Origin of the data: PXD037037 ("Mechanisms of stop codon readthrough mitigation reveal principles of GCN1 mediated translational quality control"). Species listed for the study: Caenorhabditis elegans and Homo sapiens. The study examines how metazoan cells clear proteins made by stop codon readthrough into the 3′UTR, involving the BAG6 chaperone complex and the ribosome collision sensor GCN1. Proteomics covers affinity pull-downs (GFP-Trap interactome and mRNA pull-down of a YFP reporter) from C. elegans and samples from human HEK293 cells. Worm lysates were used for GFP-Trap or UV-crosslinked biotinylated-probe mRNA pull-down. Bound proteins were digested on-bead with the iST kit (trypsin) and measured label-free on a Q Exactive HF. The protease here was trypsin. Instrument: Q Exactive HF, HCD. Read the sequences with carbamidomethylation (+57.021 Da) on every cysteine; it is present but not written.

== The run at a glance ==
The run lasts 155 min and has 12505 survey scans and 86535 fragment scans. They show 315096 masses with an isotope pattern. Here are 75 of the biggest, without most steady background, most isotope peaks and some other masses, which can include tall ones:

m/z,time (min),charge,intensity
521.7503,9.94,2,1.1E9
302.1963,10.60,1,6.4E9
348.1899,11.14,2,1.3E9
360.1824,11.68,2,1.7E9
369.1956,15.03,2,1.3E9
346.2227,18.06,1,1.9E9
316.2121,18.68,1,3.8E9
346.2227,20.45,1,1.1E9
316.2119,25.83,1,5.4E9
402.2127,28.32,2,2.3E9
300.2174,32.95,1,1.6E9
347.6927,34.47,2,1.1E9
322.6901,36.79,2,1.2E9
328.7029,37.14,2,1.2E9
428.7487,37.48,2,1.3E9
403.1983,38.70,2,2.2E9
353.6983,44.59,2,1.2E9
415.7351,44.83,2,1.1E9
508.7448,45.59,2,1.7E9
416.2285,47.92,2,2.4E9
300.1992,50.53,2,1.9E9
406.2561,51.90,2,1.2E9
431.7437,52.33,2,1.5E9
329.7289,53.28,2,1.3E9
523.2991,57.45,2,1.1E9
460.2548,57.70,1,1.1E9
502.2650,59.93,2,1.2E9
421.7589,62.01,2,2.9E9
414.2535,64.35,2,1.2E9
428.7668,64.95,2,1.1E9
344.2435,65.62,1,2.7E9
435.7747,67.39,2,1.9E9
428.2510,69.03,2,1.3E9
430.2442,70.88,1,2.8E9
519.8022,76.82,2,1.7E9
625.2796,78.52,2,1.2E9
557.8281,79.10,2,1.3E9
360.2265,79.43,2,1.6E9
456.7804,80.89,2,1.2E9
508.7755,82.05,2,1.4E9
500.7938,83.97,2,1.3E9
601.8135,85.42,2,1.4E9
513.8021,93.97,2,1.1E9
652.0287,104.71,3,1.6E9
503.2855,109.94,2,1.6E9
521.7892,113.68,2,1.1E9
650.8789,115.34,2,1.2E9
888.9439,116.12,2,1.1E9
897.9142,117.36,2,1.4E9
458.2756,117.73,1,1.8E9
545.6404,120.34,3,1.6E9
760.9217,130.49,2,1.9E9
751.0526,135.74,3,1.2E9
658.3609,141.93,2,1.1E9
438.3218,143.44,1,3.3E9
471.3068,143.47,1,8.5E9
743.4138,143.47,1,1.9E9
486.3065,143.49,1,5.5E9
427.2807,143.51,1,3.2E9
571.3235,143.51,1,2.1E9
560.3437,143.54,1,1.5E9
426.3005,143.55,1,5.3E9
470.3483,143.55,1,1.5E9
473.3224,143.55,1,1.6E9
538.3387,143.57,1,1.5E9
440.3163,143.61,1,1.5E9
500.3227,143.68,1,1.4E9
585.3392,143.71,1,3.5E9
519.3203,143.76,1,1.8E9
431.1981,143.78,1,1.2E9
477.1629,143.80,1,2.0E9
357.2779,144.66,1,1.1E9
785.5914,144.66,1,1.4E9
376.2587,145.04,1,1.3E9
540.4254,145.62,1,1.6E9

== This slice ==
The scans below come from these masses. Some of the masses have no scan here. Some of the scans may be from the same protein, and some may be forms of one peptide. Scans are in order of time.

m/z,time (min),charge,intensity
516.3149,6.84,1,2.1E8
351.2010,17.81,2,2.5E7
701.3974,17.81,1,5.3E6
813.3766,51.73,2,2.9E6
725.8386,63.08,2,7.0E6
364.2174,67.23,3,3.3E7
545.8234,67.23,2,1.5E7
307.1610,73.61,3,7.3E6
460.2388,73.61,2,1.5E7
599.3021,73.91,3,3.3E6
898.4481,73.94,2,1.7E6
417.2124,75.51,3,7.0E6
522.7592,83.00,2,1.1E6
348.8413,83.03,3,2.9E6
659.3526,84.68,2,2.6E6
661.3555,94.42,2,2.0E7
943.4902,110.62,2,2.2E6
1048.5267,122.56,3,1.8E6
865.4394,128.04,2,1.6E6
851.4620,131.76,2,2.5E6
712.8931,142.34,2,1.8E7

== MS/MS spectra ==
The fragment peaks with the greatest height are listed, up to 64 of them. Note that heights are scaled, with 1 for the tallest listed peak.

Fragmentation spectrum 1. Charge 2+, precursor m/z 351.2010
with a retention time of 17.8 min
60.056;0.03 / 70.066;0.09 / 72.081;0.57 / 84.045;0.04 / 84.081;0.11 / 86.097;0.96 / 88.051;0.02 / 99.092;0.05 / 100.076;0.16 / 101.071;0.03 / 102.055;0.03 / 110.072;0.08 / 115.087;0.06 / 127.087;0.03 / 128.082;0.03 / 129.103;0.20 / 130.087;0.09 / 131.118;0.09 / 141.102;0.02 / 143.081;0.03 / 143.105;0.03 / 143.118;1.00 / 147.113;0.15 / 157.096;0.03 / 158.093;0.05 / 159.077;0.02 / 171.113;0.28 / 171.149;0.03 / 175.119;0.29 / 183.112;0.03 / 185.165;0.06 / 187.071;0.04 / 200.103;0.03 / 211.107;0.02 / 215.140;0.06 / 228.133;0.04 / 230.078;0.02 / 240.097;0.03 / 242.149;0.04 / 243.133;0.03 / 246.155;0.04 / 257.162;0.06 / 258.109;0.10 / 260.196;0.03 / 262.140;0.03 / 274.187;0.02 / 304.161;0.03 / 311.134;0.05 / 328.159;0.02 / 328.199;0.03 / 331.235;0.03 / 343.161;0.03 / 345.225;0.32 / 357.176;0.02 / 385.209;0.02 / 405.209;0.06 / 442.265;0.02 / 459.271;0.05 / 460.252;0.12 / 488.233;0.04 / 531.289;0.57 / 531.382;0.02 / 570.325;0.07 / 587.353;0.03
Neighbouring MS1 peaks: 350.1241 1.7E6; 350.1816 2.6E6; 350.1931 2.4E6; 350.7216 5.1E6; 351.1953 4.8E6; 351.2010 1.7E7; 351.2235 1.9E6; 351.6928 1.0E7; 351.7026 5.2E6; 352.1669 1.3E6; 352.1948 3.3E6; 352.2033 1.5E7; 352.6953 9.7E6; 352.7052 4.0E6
Proposed peptides:
* AVADAVR (95%)
Peak identities: imm(V) = 72.08, a2+ = 143.12, y1-NH3+ = 158.09, int AD-CO = 159.08, b2+ = 171.11, y1+ = 175.12, int AD = 187.07, b3+ = 242.15, y2-NH3+ = 257.16, int ADA = 258.11, y2+ = 274.19, y3-NH3+ = 328.20, y3+ = 345.23, b4+ = 357.18, y4+ = 460.25, y5+ = 531.29

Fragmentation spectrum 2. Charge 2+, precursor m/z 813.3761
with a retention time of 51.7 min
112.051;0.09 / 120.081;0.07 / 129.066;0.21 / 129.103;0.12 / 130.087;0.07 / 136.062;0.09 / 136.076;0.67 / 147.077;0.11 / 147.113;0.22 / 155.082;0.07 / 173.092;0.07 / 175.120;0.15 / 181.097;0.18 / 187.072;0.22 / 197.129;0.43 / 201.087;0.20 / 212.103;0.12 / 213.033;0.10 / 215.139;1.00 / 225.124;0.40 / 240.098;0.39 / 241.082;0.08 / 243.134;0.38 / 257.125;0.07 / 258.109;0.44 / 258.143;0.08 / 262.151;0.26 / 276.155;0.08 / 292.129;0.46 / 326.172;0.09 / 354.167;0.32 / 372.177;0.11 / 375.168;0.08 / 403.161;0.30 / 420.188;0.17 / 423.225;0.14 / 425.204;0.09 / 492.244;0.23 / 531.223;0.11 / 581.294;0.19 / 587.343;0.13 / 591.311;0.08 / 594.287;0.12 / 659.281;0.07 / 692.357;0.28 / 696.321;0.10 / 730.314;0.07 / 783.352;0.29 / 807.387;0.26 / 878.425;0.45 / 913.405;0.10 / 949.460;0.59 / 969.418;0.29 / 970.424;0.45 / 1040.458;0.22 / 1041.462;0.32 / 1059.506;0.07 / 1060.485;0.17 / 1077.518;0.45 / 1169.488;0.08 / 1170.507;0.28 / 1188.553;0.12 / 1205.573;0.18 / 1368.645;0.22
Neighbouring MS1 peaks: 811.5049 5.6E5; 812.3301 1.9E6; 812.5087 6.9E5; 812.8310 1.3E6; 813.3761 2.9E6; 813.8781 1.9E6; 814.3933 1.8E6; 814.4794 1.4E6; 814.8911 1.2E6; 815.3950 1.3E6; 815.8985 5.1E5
Proposed peptides:
* EQYQQAADTVTESR (99%)
Peak identities: imm(Y) = 136.08, y1+ = 175.12, int AD = 187.07, b2-H2O+ = 240.10, b2-NH3+ = 241.08, int QQ = 257.13, b2+ = 258.11, y2+ = 262.15, int QY = 292.13, b3-H2O+ = 403.16, int QYQ = 420.19, y4+ = 492.24, b4-H2O+ = 531.22, y5+ = 591.31, y11-H2O++ = 594.29, b5-H2O+ = 659.28, y6+ = 692.36, b6-H2O+ = 730.31, y7+ = 807.39, y8+ = 878.43, y9+ = 949.46, y10-H2O+ = 1059.51, y10-NH3+ = 1060.49, y10+ = 1077.52, y11-NH3+ = 1188.55, y11+ = 1205.57, y12+ = 1368.65

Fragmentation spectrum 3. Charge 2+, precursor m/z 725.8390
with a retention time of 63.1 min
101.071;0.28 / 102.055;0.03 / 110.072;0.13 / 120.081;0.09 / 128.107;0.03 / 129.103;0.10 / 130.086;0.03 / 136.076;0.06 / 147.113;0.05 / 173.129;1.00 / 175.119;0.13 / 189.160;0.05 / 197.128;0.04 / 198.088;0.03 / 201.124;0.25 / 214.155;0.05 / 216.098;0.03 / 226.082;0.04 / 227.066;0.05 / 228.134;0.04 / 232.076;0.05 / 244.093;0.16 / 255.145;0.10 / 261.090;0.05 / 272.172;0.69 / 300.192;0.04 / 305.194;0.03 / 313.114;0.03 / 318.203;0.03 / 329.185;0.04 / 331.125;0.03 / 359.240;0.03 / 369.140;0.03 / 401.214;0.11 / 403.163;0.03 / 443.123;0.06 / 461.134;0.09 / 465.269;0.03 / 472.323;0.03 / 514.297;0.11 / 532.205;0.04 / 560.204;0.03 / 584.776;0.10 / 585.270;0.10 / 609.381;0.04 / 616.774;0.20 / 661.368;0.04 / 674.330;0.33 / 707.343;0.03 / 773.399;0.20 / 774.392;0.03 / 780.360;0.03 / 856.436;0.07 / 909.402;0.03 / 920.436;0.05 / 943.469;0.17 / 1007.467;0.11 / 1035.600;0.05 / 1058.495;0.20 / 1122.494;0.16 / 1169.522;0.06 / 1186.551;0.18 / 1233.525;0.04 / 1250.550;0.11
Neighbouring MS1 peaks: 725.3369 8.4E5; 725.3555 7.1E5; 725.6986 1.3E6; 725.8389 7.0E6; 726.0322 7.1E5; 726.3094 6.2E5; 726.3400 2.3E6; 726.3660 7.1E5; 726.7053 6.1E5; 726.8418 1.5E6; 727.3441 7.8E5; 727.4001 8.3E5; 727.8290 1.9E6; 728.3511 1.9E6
Proposed peptides:
* TVQDSM[Oxidation]VCLEPR (99%)
Peak identities: imm(Q) = 101.07, imm(E) = 102.06, a2+ = 173.13, y1+ = 175.12, b2+ = 201.12, int QD-CO = 216.10, int VQ = 228.13, int QD = 244.09, y2-NH3+ = 255.15, y2+ = 272.17, int QDS-H2O = 313.11, b3+ = 329.19, int QDS = 331.13, y3+ = 401.21, int CLE = 403.16, y4+ = 514.30, y10-H2O++ = 616.77, y5+ = 674.33, y6+ = 773.40, y7-CH4SO+ = 856.44, y7+ = 920.44, y8-CH4SO+ = 943.47, y8+ = 1007.47, y9-CH4SO+ = 1058.50, y9+ = 1122.49, y10-CH4SO+ = 1186.55, y10-NH3+ = 1233.53, y10+ = 1250.55

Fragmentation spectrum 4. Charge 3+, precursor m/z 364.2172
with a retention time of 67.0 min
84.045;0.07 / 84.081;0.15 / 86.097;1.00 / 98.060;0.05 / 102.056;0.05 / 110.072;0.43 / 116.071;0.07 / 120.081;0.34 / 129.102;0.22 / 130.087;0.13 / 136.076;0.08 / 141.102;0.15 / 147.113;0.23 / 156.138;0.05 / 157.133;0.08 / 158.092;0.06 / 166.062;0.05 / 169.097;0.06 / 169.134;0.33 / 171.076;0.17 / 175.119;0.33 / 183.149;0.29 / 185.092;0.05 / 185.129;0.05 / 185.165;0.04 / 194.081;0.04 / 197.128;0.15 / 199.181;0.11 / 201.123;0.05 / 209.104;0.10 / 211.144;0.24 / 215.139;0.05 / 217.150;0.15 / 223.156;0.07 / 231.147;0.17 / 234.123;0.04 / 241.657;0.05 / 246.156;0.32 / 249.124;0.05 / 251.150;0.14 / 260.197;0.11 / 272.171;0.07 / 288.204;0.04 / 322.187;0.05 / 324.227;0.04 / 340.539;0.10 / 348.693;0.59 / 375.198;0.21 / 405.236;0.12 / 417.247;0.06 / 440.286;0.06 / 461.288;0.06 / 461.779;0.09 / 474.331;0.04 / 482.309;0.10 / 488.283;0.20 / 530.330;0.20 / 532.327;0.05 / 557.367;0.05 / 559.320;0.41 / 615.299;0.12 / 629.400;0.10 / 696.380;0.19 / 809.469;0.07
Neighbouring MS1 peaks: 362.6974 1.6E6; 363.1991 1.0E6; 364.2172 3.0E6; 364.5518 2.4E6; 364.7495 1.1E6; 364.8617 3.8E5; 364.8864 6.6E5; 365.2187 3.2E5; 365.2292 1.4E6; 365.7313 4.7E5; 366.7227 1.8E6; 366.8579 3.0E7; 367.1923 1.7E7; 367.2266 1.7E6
Proposed peptides:
* APLLHAIEAR (99%)
Peak identities: imm(E-H2O) = 84.05, imm(L/I) = 86.10, imm(E) = 102.06, imm(H) = 110.07, a2+ = 141.10, int AI-CO = 157.13, y1-NH3+ = 158.09, b2+ = 169.10, y1+ = 175.12, int PL-CO = 183.15, int AI = 185.13, int HA = 209.10, int PL = 211.14, int LH-CO = 223.16, y2+ = 246.16, int LH = 251.15, int LHA = 322.19, int PLL = 324.23, y9+++ = 340.54, y6++ = 348.69, y3+ = 375.20, y7++ = 405.24, int PLLH = 461.29, y8++ = 461.78, y4+ = 488.28, b5+ = 532.33, y5+ = 559.32, y6+ = 696.38, y7+ = 809.47

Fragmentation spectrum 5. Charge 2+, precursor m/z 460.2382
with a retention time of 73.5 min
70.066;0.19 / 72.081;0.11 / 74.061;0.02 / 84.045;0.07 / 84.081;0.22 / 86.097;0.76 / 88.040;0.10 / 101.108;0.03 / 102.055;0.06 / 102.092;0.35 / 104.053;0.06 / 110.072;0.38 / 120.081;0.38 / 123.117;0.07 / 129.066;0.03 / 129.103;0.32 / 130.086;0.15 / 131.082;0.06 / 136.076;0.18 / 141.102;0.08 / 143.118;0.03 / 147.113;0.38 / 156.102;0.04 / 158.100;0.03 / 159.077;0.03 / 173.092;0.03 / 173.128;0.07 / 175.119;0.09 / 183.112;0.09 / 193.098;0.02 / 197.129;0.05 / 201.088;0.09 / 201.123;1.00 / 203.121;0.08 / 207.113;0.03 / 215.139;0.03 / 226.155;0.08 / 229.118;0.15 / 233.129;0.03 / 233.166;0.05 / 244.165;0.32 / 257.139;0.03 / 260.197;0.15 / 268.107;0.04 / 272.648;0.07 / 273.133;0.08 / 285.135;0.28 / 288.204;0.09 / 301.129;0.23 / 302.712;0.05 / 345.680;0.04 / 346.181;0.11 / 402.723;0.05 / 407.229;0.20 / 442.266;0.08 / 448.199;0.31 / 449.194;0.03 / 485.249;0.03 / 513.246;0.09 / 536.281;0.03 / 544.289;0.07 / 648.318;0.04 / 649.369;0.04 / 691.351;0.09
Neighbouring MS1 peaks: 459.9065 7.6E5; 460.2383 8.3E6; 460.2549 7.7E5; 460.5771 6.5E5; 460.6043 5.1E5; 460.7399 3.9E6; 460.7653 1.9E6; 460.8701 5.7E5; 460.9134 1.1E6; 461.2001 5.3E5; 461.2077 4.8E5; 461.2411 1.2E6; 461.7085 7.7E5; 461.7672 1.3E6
Proposed peptides:
* DLFHYPK (99%)
Peak identities: imm(P) = 70.07, imm(K-NH3) = 84.08, imm(L/I) = 86.10, a1+ = 88.04, imm(K) = 101.11, imm(H) = 110.07, imm(F) = 120.08, y1-H2O+ = 129.10, y1-NH3+ = 130.09, imm(Y) = 136.08, y1+ = 147.11, a2+ = 201.12, y2-H2O+ = 226.16, b2+ = 229.12, y2+ = 244.17, int FH-CO = 257.14, y4++ = 272.65, int HY-CO = 273.13, int FH = 285.14, int HY = 301.13, y5++ = 346.18, y6++ = 402.72, y3+ = 407.23, int FHY = 448.20, a4+ = 485.25, b4+ = 513.25, y4+ = 544.29, y5+ = 691.35

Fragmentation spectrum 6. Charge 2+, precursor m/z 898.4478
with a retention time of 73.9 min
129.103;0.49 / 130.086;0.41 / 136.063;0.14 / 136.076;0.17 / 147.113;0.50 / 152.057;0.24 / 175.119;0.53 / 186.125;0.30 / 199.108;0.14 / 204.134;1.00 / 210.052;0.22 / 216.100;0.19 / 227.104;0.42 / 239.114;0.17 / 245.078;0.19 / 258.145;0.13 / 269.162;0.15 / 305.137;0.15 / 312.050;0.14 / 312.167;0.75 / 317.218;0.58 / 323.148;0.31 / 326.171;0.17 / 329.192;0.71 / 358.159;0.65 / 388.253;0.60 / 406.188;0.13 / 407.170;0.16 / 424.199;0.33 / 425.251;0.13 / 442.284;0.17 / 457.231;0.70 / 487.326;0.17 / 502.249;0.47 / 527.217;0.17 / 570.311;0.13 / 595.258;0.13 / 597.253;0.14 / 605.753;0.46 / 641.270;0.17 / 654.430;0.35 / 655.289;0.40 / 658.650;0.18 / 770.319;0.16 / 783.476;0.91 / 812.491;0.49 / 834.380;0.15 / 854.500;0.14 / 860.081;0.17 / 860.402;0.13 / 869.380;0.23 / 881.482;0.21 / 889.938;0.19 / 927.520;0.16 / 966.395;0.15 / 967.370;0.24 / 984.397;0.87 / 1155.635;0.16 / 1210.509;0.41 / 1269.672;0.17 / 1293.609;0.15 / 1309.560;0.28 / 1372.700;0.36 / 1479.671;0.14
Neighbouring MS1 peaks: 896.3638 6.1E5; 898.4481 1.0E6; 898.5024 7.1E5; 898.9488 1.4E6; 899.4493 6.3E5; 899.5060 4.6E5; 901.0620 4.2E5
Proposed peptides:
* NTSSHNEVDPEVVALGK (99%)
Peak identities: y1-H2O+ = 129.10, y1-NH3+ = 130.09, y1+ = 147.11, y2-H2O+ = 186.13, int PE-CO = 199.11, y2+ = 204.13, b2+ = 216.10, int PE = 227.10, y3+ = 317.22, int PEV = 326.17, y4+ = 388.25, y5+ = 487.33, b5+ = 527.22, b11++ = 605.75, b6+ = 641.27, b12++ = 655.29, b7+ = 770.32, y8+ = 812.49, b8+ = 869.38, precursor-NH3++ = 889.94, y9+ = 927.52, b9-H2O+ = 966.40, b9-NH3+ = 967.37, b9+ = 984.40, y11+ = 1155.64, b11+ = 1210.51, y12+ = 1269.67, b12+ = 1309.56, b14+ = 1479.67

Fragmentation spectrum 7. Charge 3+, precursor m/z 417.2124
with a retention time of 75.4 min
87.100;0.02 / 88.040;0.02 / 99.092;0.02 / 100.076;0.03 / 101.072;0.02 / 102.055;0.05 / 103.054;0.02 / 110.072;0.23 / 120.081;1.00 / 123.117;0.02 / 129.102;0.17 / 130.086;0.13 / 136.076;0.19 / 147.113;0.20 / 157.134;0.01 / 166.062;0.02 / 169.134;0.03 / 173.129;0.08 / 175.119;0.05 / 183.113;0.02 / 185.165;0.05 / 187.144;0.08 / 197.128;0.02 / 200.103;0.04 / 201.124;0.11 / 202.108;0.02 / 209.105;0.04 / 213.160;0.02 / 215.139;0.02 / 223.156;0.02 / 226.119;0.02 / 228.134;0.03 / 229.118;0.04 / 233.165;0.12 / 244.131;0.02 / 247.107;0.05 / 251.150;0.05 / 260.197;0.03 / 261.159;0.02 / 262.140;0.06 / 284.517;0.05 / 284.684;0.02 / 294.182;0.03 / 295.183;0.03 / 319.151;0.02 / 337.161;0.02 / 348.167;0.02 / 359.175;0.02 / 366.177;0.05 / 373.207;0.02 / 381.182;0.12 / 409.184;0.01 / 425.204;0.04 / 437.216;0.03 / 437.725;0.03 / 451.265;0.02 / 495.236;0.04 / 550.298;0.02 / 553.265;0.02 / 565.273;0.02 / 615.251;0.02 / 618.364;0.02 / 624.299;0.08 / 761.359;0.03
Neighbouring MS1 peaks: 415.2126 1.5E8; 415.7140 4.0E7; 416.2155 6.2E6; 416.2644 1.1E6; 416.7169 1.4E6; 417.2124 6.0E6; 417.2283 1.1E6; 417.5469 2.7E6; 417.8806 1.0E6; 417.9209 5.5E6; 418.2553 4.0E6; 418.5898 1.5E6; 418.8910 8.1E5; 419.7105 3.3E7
Proposed peptides:
* FLDLHAQYDK (99%)
Peak identities: imm(D) = 88.04, imm(Q) = 101.07, imm(H) = 110.07, imm(F) = 120.08, y1-H2O+ = 129.10, y1-NH3+ = 130.09, imm(Y) = 136.08, y1+ = 147.11, int AQ = 200.10, int LD-CO = 201.12, int HA = 209.11, int LH-CO = 223.16, int LD = 229.12, a2+ = 233.17, y2-H2O+ = 244.13, int LH = 251.15, b2+ = 261.16, y2+ = 262.14, int HAQ = 337.16, int DLH = 366.18, y6++ = 381.18, y3+ = 425.20, int DLHA = 437.22, y7++ = 437.73, y8++ = 495.24, y4+ = 553.27, y5+ = 624.30, y6+ = 761.36

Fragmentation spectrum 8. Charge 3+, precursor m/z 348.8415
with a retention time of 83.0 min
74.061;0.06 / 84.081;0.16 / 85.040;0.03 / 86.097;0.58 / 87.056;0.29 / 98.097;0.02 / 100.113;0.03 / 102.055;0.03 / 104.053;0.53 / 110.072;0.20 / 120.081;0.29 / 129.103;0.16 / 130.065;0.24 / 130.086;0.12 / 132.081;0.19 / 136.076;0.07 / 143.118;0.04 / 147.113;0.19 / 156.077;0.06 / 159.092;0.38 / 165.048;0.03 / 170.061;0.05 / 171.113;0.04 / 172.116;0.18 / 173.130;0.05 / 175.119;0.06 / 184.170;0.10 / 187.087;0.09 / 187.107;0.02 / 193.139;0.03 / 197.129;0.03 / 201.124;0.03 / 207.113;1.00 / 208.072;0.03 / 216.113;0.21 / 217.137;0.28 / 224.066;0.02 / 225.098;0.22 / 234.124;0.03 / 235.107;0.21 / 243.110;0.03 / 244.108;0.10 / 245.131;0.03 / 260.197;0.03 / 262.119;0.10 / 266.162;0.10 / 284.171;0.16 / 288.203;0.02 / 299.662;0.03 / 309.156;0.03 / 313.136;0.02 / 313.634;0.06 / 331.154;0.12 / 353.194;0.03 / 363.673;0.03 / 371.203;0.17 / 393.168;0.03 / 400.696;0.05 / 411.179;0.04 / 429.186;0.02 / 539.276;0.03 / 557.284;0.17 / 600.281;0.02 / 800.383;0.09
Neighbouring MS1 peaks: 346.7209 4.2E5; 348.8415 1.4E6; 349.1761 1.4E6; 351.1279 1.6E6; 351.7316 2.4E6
Proposed peptides:
* MLGWWSHK (99%)
Peak identities: y1++ = 74.06, imm(K-NH3) = 84.08, imm(L/I) = 86.10, imm(M) = 104.05, imm(H) = 110.07, y1-H2O+ = 129.10, y1-NH3+ = 130.09, y1+ = 147.11, imm(W) = 159.09, a2+ = 217.14, b2+ = 245.13, y2-H2O+ = 266.16, y2+ = 284.17, y3-H2O+ = 353.19, y5-NH3++ = 363.67, y3+ = 371.20, int WSH-H2O = 393.17, y6++ = 400.70, int WSH = 411.18, y4-H2O+ = 539.28, y4+ = 557.28, y6+ = 800.38

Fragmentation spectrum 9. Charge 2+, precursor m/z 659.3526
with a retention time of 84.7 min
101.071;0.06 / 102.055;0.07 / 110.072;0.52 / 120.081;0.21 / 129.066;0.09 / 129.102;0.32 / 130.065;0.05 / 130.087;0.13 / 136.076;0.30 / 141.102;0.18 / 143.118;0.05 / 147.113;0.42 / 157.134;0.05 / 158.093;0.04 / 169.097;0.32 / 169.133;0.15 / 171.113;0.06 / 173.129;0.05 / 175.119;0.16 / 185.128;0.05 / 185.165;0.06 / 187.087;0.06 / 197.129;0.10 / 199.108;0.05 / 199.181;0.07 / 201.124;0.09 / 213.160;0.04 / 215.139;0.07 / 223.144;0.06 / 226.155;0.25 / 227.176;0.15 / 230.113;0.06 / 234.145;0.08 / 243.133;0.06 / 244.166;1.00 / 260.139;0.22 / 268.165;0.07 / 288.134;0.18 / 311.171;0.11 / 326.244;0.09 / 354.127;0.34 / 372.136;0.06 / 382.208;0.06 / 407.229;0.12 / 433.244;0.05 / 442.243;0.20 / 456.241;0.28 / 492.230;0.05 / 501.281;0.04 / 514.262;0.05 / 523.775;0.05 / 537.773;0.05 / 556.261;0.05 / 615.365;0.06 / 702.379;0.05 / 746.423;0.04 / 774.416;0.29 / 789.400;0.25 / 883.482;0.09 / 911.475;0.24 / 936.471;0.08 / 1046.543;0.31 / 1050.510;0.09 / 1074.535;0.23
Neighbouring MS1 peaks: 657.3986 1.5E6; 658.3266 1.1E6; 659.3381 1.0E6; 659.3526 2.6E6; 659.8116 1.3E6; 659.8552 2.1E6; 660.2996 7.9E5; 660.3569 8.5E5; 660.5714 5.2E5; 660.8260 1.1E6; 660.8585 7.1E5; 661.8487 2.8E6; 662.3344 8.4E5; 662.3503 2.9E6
Compared with scan 5, the neutral mass is about 398.23 Da heavier. Recurring here: scan 5's y1+, y2+ and y3+. Moved by the same mass: scan 5's b4+ to 911.48 (b7+ here).
Proposed peptides:
* EIRDLFHYPK (98%)
Peak identities: a1+ = 102.06, imm(H) = 110.07, imm(F) = 120.08, y1-H2O+ = 129.10, y1-NH3+ = 130.09, imm(Y) = 136.08, y1+ = 147.11, a2+ = 215.14, y2-H2O+ = 226.16, b2+ = 243.13, y2+ = 244.17, b3-NH3+ = 382.21, y3+ = 407.23, b7++ = 456.24, b4+ = 514.26, b8++ = 537.77, a6+ = 746.42, b6+ = 774.42, a7+ = 883.48, b7+ = 911.48, a8+ = 1046.54, b8+ = 1074.54

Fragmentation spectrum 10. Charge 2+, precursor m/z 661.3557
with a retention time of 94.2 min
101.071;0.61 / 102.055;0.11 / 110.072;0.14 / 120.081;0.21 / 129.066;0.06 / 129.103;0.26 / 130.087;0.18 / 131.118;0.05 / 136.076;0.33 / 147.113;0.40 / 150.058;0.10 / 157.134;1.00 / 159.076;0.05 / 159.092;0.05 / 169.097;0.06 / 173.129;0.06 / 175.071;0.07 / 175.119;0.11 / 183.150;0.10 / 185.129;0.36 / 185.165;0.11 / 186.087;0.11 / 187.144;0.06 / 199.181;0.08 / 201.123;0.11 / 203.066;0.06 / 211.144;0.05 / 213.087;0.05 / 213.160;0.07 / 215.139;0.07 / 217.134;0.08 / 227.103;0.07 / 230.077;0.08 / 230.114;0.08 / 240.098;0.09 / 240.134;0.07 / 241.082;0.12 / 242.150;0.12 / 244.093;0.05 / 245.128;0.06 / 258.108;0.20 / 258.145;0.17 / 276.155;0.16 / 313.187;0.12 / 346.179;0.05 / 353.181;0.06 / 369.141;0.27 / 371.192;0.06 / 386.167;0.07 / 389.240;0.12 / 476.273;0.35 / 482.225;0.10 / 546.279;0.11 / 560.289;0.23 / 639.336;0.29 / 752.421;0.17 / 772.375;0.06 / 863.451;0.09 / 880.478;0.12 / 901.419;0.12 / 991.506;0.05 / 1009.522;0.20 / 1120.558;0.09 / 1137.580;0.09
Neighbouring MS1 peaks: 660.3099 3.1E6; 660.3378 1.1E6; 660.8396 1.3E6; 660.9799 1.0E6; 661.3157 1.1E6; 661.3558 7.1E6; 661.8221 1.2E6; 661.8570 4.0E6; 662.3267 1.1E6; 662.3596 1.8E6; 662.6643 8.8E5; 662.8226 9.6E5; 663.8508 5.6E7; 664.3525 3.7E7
Proposed peptides:
* ALQEQLYSLEK (99%)
Peak identities: imm(Q) = 101.07, imm(E) = 102.06, y1-H2O+ = 129.10, y1-NH3+ = 130.09, imm(Y) = 136.08, y1+ = 147.11, a2+ = 157.13, int SL-CO = 173.13, b2+ = 185.13, int SL = 201.12, int QE-CO = 230.11, int QE-H2O = 240.10, int LQ = 242.15, int QE = 258.11, y2-H2O+ = 258.15, y2+ = 276.16, b3+ = 313.19, int LQE-H2O = 353.18, int LQE = 371.19, int QEQ = 386.17, y3+ = 389.24, y4+ = 476.27, y9-H2O++ = 560.29, y5+ = 639.34, y6+ = 752.42, y7-NH3+ = 863.45, y7+ = 880.48, y8-H2O+ = 991.51, y8+ = 1009.52, y9-NH3+ = 1120.56, y9+ = 1137.58

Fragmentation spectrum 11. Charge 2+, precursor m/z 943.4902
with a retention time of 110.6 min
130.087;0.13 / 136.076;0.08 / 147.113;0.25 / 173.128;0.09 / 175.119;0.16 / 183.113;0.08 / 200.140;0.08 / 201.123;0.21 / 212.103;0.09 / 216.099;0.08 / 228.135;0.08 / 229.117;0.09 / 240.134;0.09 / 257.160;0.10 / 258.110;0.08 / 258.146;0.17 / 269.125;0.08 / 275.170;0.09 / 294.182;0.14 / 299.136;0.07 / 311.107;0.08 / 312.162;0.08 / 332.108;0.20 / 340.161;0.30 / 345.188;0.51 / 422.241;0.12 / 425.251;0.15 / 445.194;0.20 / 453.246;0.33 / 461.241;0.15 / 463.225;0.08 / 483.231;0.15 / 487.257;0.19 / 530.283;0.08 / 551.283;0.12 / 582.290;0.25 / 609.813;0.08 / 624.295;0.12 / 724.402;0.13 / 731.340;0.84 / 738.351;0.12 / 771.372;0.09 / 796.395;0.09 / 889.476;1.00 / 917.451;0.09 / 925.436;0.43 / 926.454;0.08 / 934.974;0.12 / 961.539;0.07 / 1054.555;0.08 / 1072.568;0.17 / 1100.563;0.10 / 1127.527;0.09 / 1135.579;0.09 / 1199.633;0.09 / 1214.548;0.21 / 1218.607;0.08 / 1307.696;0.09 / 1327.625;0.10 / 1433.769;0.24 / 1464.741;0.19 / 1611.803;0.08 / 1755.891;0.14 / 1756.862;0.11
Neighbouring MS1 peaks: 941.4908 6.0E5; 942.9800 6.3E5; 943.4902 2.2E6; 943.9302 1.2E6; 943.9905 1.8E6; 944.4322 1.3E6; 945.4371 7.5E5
Proposed peptides:
* RNPDELAEPLTVEFQK (99%)
Peak identities: y1-NH3+ = 130.09, y1+ = 147.11, y2-H2O+ = 257.16, y2-NH3+ = 258.15, y2+ = 275.17, y3+ = 422.24, b8++ = 463.23, b4+ = 483.23, y4+ = 551.28, b11-H2O++ = 609.81, b7+ = 796.40, b8+ = 925.44, precursor-NH3++ = 934.97, y8+ = 961.54, y9-H2O+ = 1072.57, b10+ = 1135.58, b11-H2O+ = 1218.61, b13+ = 1464.74, b14+ = 1611.80

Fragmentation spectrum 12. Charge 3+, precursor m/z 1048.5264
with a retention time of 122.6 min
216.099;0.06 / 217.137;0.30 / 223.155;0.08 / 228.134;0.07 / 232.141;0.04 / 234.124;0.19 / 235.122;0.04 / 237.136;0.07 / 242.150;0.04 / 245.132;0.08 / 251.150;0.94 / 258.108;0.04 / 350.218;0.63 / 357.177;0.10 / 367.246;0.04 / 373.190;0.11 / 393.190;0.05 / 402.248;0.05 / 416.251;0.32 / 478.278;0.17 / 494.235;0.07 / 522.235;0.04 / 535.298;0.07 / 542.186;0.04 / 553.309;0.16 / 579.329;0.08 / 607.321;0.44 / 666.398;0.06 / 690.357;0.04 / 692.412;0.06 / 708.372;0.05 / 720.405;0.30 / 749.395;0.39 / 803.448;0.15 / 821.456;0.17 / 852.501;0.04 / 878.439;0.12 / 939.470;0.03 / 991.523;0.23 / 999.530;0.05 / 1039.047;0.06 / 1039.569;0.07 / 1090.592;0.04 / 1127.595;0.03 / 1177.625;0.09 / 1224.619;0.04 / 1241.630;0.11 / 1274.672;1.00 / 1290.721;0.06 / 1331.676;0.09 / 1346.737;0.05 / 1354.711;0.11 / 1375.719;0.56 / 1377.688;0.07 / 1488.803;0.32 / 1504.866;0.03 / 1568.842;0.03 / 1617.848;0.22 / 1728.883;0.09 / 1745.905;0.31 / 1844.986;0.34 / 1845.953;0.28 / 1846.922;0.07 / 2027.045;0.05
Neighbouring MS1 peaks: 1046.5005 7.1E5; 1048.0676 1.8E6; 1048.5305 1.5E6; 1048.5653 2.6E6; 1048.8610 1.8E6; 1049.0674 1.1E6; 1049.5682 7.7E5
Proposed peptides:
* MIQSGNGDVTITNDGATILNQM[Oxidation]SVIHPTAK at M+1 (85%)
Peak identities: a2+ = 217.14, b2+ = 245.13, b3+ = 373.19, y4+ = 416.25, y5-H2O+ = 535.30, y5+ = 553.31, y6+ = 666.40, y8+ = 852.50, y9+ = 999.53, y10+ = 1127.60, y11-NH3+ = 1224.62, y11+ = 1241.63, y12-CH4SO+ = 1290.72, y12+ = 1354.71, y14+ = 1568.84, y19+ = 2027.05

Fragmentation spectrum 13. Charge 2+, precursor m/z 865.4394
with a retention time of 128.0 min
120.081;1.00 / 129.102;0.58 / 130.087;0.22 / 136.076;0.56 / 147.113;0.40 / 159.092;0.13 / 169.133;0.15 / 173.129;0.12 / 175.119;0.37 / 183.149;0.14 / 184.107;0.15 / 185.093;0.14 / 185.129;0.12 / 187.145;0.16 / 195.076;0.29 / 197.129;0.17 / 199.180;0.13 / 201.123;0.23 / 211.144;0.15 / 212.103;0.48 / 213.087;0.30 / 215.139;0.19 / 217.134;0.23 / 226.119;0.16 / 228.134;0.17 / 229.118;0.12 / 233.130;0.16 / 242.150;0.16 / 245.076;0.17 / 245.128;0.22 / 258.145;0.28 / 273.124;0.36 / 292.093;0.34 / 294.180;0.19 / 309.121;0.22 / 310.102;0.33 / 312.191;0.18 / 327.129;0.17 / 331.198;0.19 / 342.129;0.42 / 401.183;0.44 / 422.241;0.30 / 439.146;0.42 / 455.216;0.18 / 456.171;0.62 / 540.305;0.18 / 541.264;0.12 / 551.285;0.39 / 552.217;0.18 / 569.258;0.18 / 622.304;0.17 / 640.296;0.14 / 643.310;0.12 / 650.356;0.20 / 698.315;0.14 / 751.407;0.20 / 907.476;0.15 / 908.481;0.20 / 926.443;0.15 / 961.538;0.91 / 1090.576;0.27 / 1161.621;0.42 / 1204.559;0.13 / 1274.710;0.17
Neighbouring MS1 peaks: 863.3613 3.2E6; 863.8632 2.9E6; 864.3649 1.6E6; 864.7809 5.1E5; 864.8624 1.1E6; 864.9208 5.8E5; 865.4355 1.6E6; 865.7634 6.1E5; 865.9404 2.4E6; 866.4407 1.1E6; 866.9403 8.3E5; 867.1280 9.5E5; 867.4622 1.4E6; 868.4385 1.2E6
Against scan 11, the neutral mass is about 156.10 Da lighter. Recurring here: scan 11's y1+, y3+, y4+ and y8+. Shifted by that mass: scan 11's b4+ to 327.13 (b3+ here), b7+ to 640.30 (b6+ here).
Proposed peptides:
* NPDELAEPLTVEFQK (99%)
Peak identities: imm(F) = 120.08, y1-H2O+ = 129.10, y1-NH3+ = 130.09, y1+ = 147.11, int TV-CO = 173.13, int PL-CO = 183.15, a2+ = 184.11, int PD-CO = 185.09, int LA = 185.13, int LT-CO = 187.15, b2-NH3+ = 195.08, int LT-H2O = 197.13, int TV = 201.12, int PL = 211.14, b2+ = 212.10, int PD = 213.09, int LT = 215.14, int VE = 229.12, int DE = 245.08, y2-NH3+ = 258.15, int PLT-H2O = 294.18, b3-H2O+ = 309.12, b3-NH3+ = 310.10, int PLT = 312.19, b3+ = 327.13, int PDE = 342.13, y3+ = 422.24, b4-NH3+ = 439.15, int PDEL = 455.22, b4+ = 456.17, int PLTVE = 540.31, a5+ = 541.26, y4+ = 551.29, b5+ = 569.26, b6+ = 640.30, y5+ = 650.36, y6+ = 751.41, y8+ = 961.54, y9+ = 1090.58, y10+ = 1161.62, y11+ = 1274.71

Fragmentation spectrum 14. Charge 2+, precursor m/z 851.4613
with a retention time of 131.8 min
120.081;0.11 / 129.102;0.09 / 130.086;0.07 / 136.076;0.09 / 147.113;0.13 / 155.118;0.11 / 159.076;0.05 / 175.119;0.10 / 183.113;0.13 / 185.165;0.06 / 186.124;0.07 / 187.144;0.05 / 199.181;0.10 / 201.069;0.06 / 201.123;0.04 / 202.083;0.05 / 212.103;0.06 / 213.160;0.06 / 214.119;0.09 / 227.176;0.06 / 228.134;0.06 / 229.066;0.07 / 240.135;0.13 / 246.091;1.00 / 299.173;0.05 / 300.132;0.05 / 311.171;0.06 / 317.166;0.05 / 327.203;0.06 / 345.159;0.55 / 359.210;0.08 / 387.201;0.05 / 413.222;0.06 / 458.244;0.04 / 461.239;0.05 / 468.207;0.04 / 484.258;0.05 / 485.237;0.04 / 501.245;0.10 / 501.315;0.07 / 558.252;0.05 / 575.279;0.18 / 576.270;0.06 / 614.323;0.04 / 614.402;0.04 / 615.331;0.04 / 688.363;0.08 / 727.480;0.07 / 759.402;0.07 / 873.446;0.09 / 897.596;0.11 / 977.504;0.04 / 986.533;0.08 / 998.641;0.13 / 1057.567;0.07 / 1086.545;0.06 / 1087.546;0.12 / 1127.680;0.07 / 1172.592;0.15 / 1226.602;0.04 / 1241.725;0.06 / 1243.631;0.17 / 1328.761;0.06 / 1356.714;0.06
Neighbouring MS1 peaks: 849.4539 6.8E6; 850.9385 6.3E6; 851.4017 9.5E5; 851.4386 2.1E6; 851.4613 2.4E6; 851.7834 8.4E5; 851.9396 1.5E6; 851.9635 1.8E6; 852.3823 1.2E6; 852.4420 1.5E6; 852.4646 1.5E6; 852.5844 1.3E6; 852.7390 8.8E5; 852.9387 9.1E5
Proposed peptides:
* ATSNSNETGLLINVIR (90%)
Peak identities: y1+ = 175.12, y4+ = 501.32, y5+ = 614.40, y6+ = 727.48, y8+ = 897.60, y9+ = 998.64, y10+ = 1127.68, y11+ = 1241.73, y12+ = 1328.76

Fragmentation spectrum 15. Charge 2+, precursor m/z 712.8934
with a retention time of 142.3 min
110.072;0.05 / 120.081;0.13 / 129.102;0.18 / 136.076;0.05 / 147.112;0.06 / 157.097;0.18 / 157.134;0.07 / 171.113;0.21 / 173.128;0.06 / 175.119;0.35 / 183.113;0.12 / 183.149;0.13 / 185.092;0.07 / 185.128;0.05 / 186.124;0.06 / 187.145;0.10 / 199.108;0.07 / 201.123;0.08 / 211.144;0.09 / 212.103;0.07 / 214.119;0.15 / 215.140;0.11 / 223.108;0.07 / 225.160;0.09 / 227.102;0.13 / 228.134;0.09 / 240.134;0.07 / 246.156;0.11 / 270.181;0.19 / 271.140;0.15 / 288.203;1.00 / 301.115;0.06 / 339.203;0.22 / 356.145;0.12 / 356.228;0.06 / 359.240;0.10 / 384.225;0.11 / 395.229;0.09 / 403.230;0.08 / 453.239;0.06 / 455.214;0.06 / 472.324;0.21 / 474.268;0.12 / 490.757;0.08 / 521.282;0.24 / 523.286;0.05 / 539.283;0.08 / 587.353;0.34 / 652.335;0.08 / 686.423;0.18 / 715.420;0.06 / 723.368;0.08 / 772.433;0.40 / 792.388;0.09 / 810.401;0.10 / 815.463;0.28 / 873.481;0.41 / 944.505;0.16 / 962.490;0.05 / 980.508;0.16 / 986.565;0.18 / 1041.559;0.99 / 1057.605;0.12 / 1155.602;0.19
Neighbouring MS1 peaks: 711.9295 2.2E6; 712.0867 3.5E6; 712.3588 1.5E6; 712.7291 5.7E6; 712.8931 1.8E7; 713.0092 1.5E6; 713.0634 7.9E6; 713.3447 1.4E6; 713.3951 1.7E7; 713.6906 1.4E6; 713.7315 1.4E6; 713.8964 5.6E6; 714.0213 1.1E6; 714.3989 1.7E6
Proposed peptides:
* LGVNPEEVLADLR (99%)
Peak identities: int GV-CO = 129.10, int GV = 157.10, int LA-CO = 157.13, b2+ = 171.11, y1+ = 175.12, int LA = 185.13, int VN-CO = 186.12, int PE-CO = 199.11, int NP = 212.10, int VN = 214.12, int PE = 227.10, b3+ = 270.18, int GVN = 271.14, y2+ = 288.20, int PEE = 356.15, a4+ = 356.23, b4+ = 384.23, y3+ = 403.23, int PEEV = 455.21, y4+ = 474.27, y9++ = 521.28, y5+ = 587.35, y6+ = 686.42, y7+ = 815.46, y8+ = 944.51, y9+ = 1041.56, y10+ = 1155.60

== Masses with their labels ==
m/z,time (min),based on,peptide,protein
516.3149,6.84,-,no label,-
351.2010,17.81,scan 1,AVADAVR,cct-4
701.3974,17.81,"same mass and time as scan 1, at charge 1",AVADAVR,cct-4
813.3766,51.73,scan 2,EQYQQAADTVTESR,sec-8
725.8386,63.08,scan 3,TVQDSM[Oxidation]VCLEPR,kynu-1
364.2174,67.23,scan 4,APLLHAIEAR,nlp-40
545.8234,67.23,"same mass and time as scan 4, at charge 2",APLLHAIEAR,nlp-40
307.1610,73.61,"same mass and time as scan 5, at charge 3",DLFHYPK,kynu-1
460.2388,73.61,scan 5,DLFHYPK,kynu-1
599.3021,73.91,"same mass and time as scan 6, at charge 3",NTSSHNEVDPEVVALGK,sec-8
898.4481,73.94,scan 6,NTSSHNEVDPEVVALGK,sec-8
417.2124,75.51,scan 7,FLDLHAQYDK,prp-9
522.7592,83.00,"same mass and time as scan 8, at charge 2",MLGWWSHK,kynu-1
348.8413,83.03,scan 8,MLGWWSHK,kynu-1
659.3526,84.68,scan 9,EIRDLFHYPK,kynu-1
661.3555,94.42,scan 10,ALQEQLYSLEK,nlp-40
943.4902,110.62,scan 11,RNPDELAEPLTVEFQK,prp-9
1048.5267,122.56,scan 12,MIQSGNGDVTITNDGATILNQM[Oxidation]SVIHPTAK at M+1,cct-4
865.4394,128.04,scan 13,NPDELAEPLTVEFQK,prp-9
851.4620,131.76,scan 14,ATSNSNETGLLINVIR,sec-8
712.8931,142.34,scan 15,LGVNPEEVLADLR,nlp-40

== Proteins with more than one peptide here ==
- Scans 1 and 12: 2 peptides of T-complex protein 1 subunit delta (cct-4, P47208). These scans cover residues 42-48 and 59-88 of its 540 residues.
- Scans 2, 6 and 14: 3 peptides of Exocyst complex component 4 (sec-8, Q9XWS2). These scans cover residues 23-38, 157-170 and 734-750 of its 893 residues.
- Scans 3, 5, 8 and 9: 4 peptides of Kynureninase (kynu-1, Q18026). These scans cover residues 54-63, 195-206 and 315-322 of its 478 residues.
- Scans 4, 10 and 15: 3 peptides of Neuropeptide-like peptides nlp-40 (nlp-40, Q9N4D8). These scans cover residues 31-41, 85-94 and 105-117 of its 123 residues.
- Scans 7, 11 and 13: 3 peptides of Matrin-type domain-containing protein (prp-9, Q22469). These scans cover residues 97-112 and 139-148 of its 500 residues.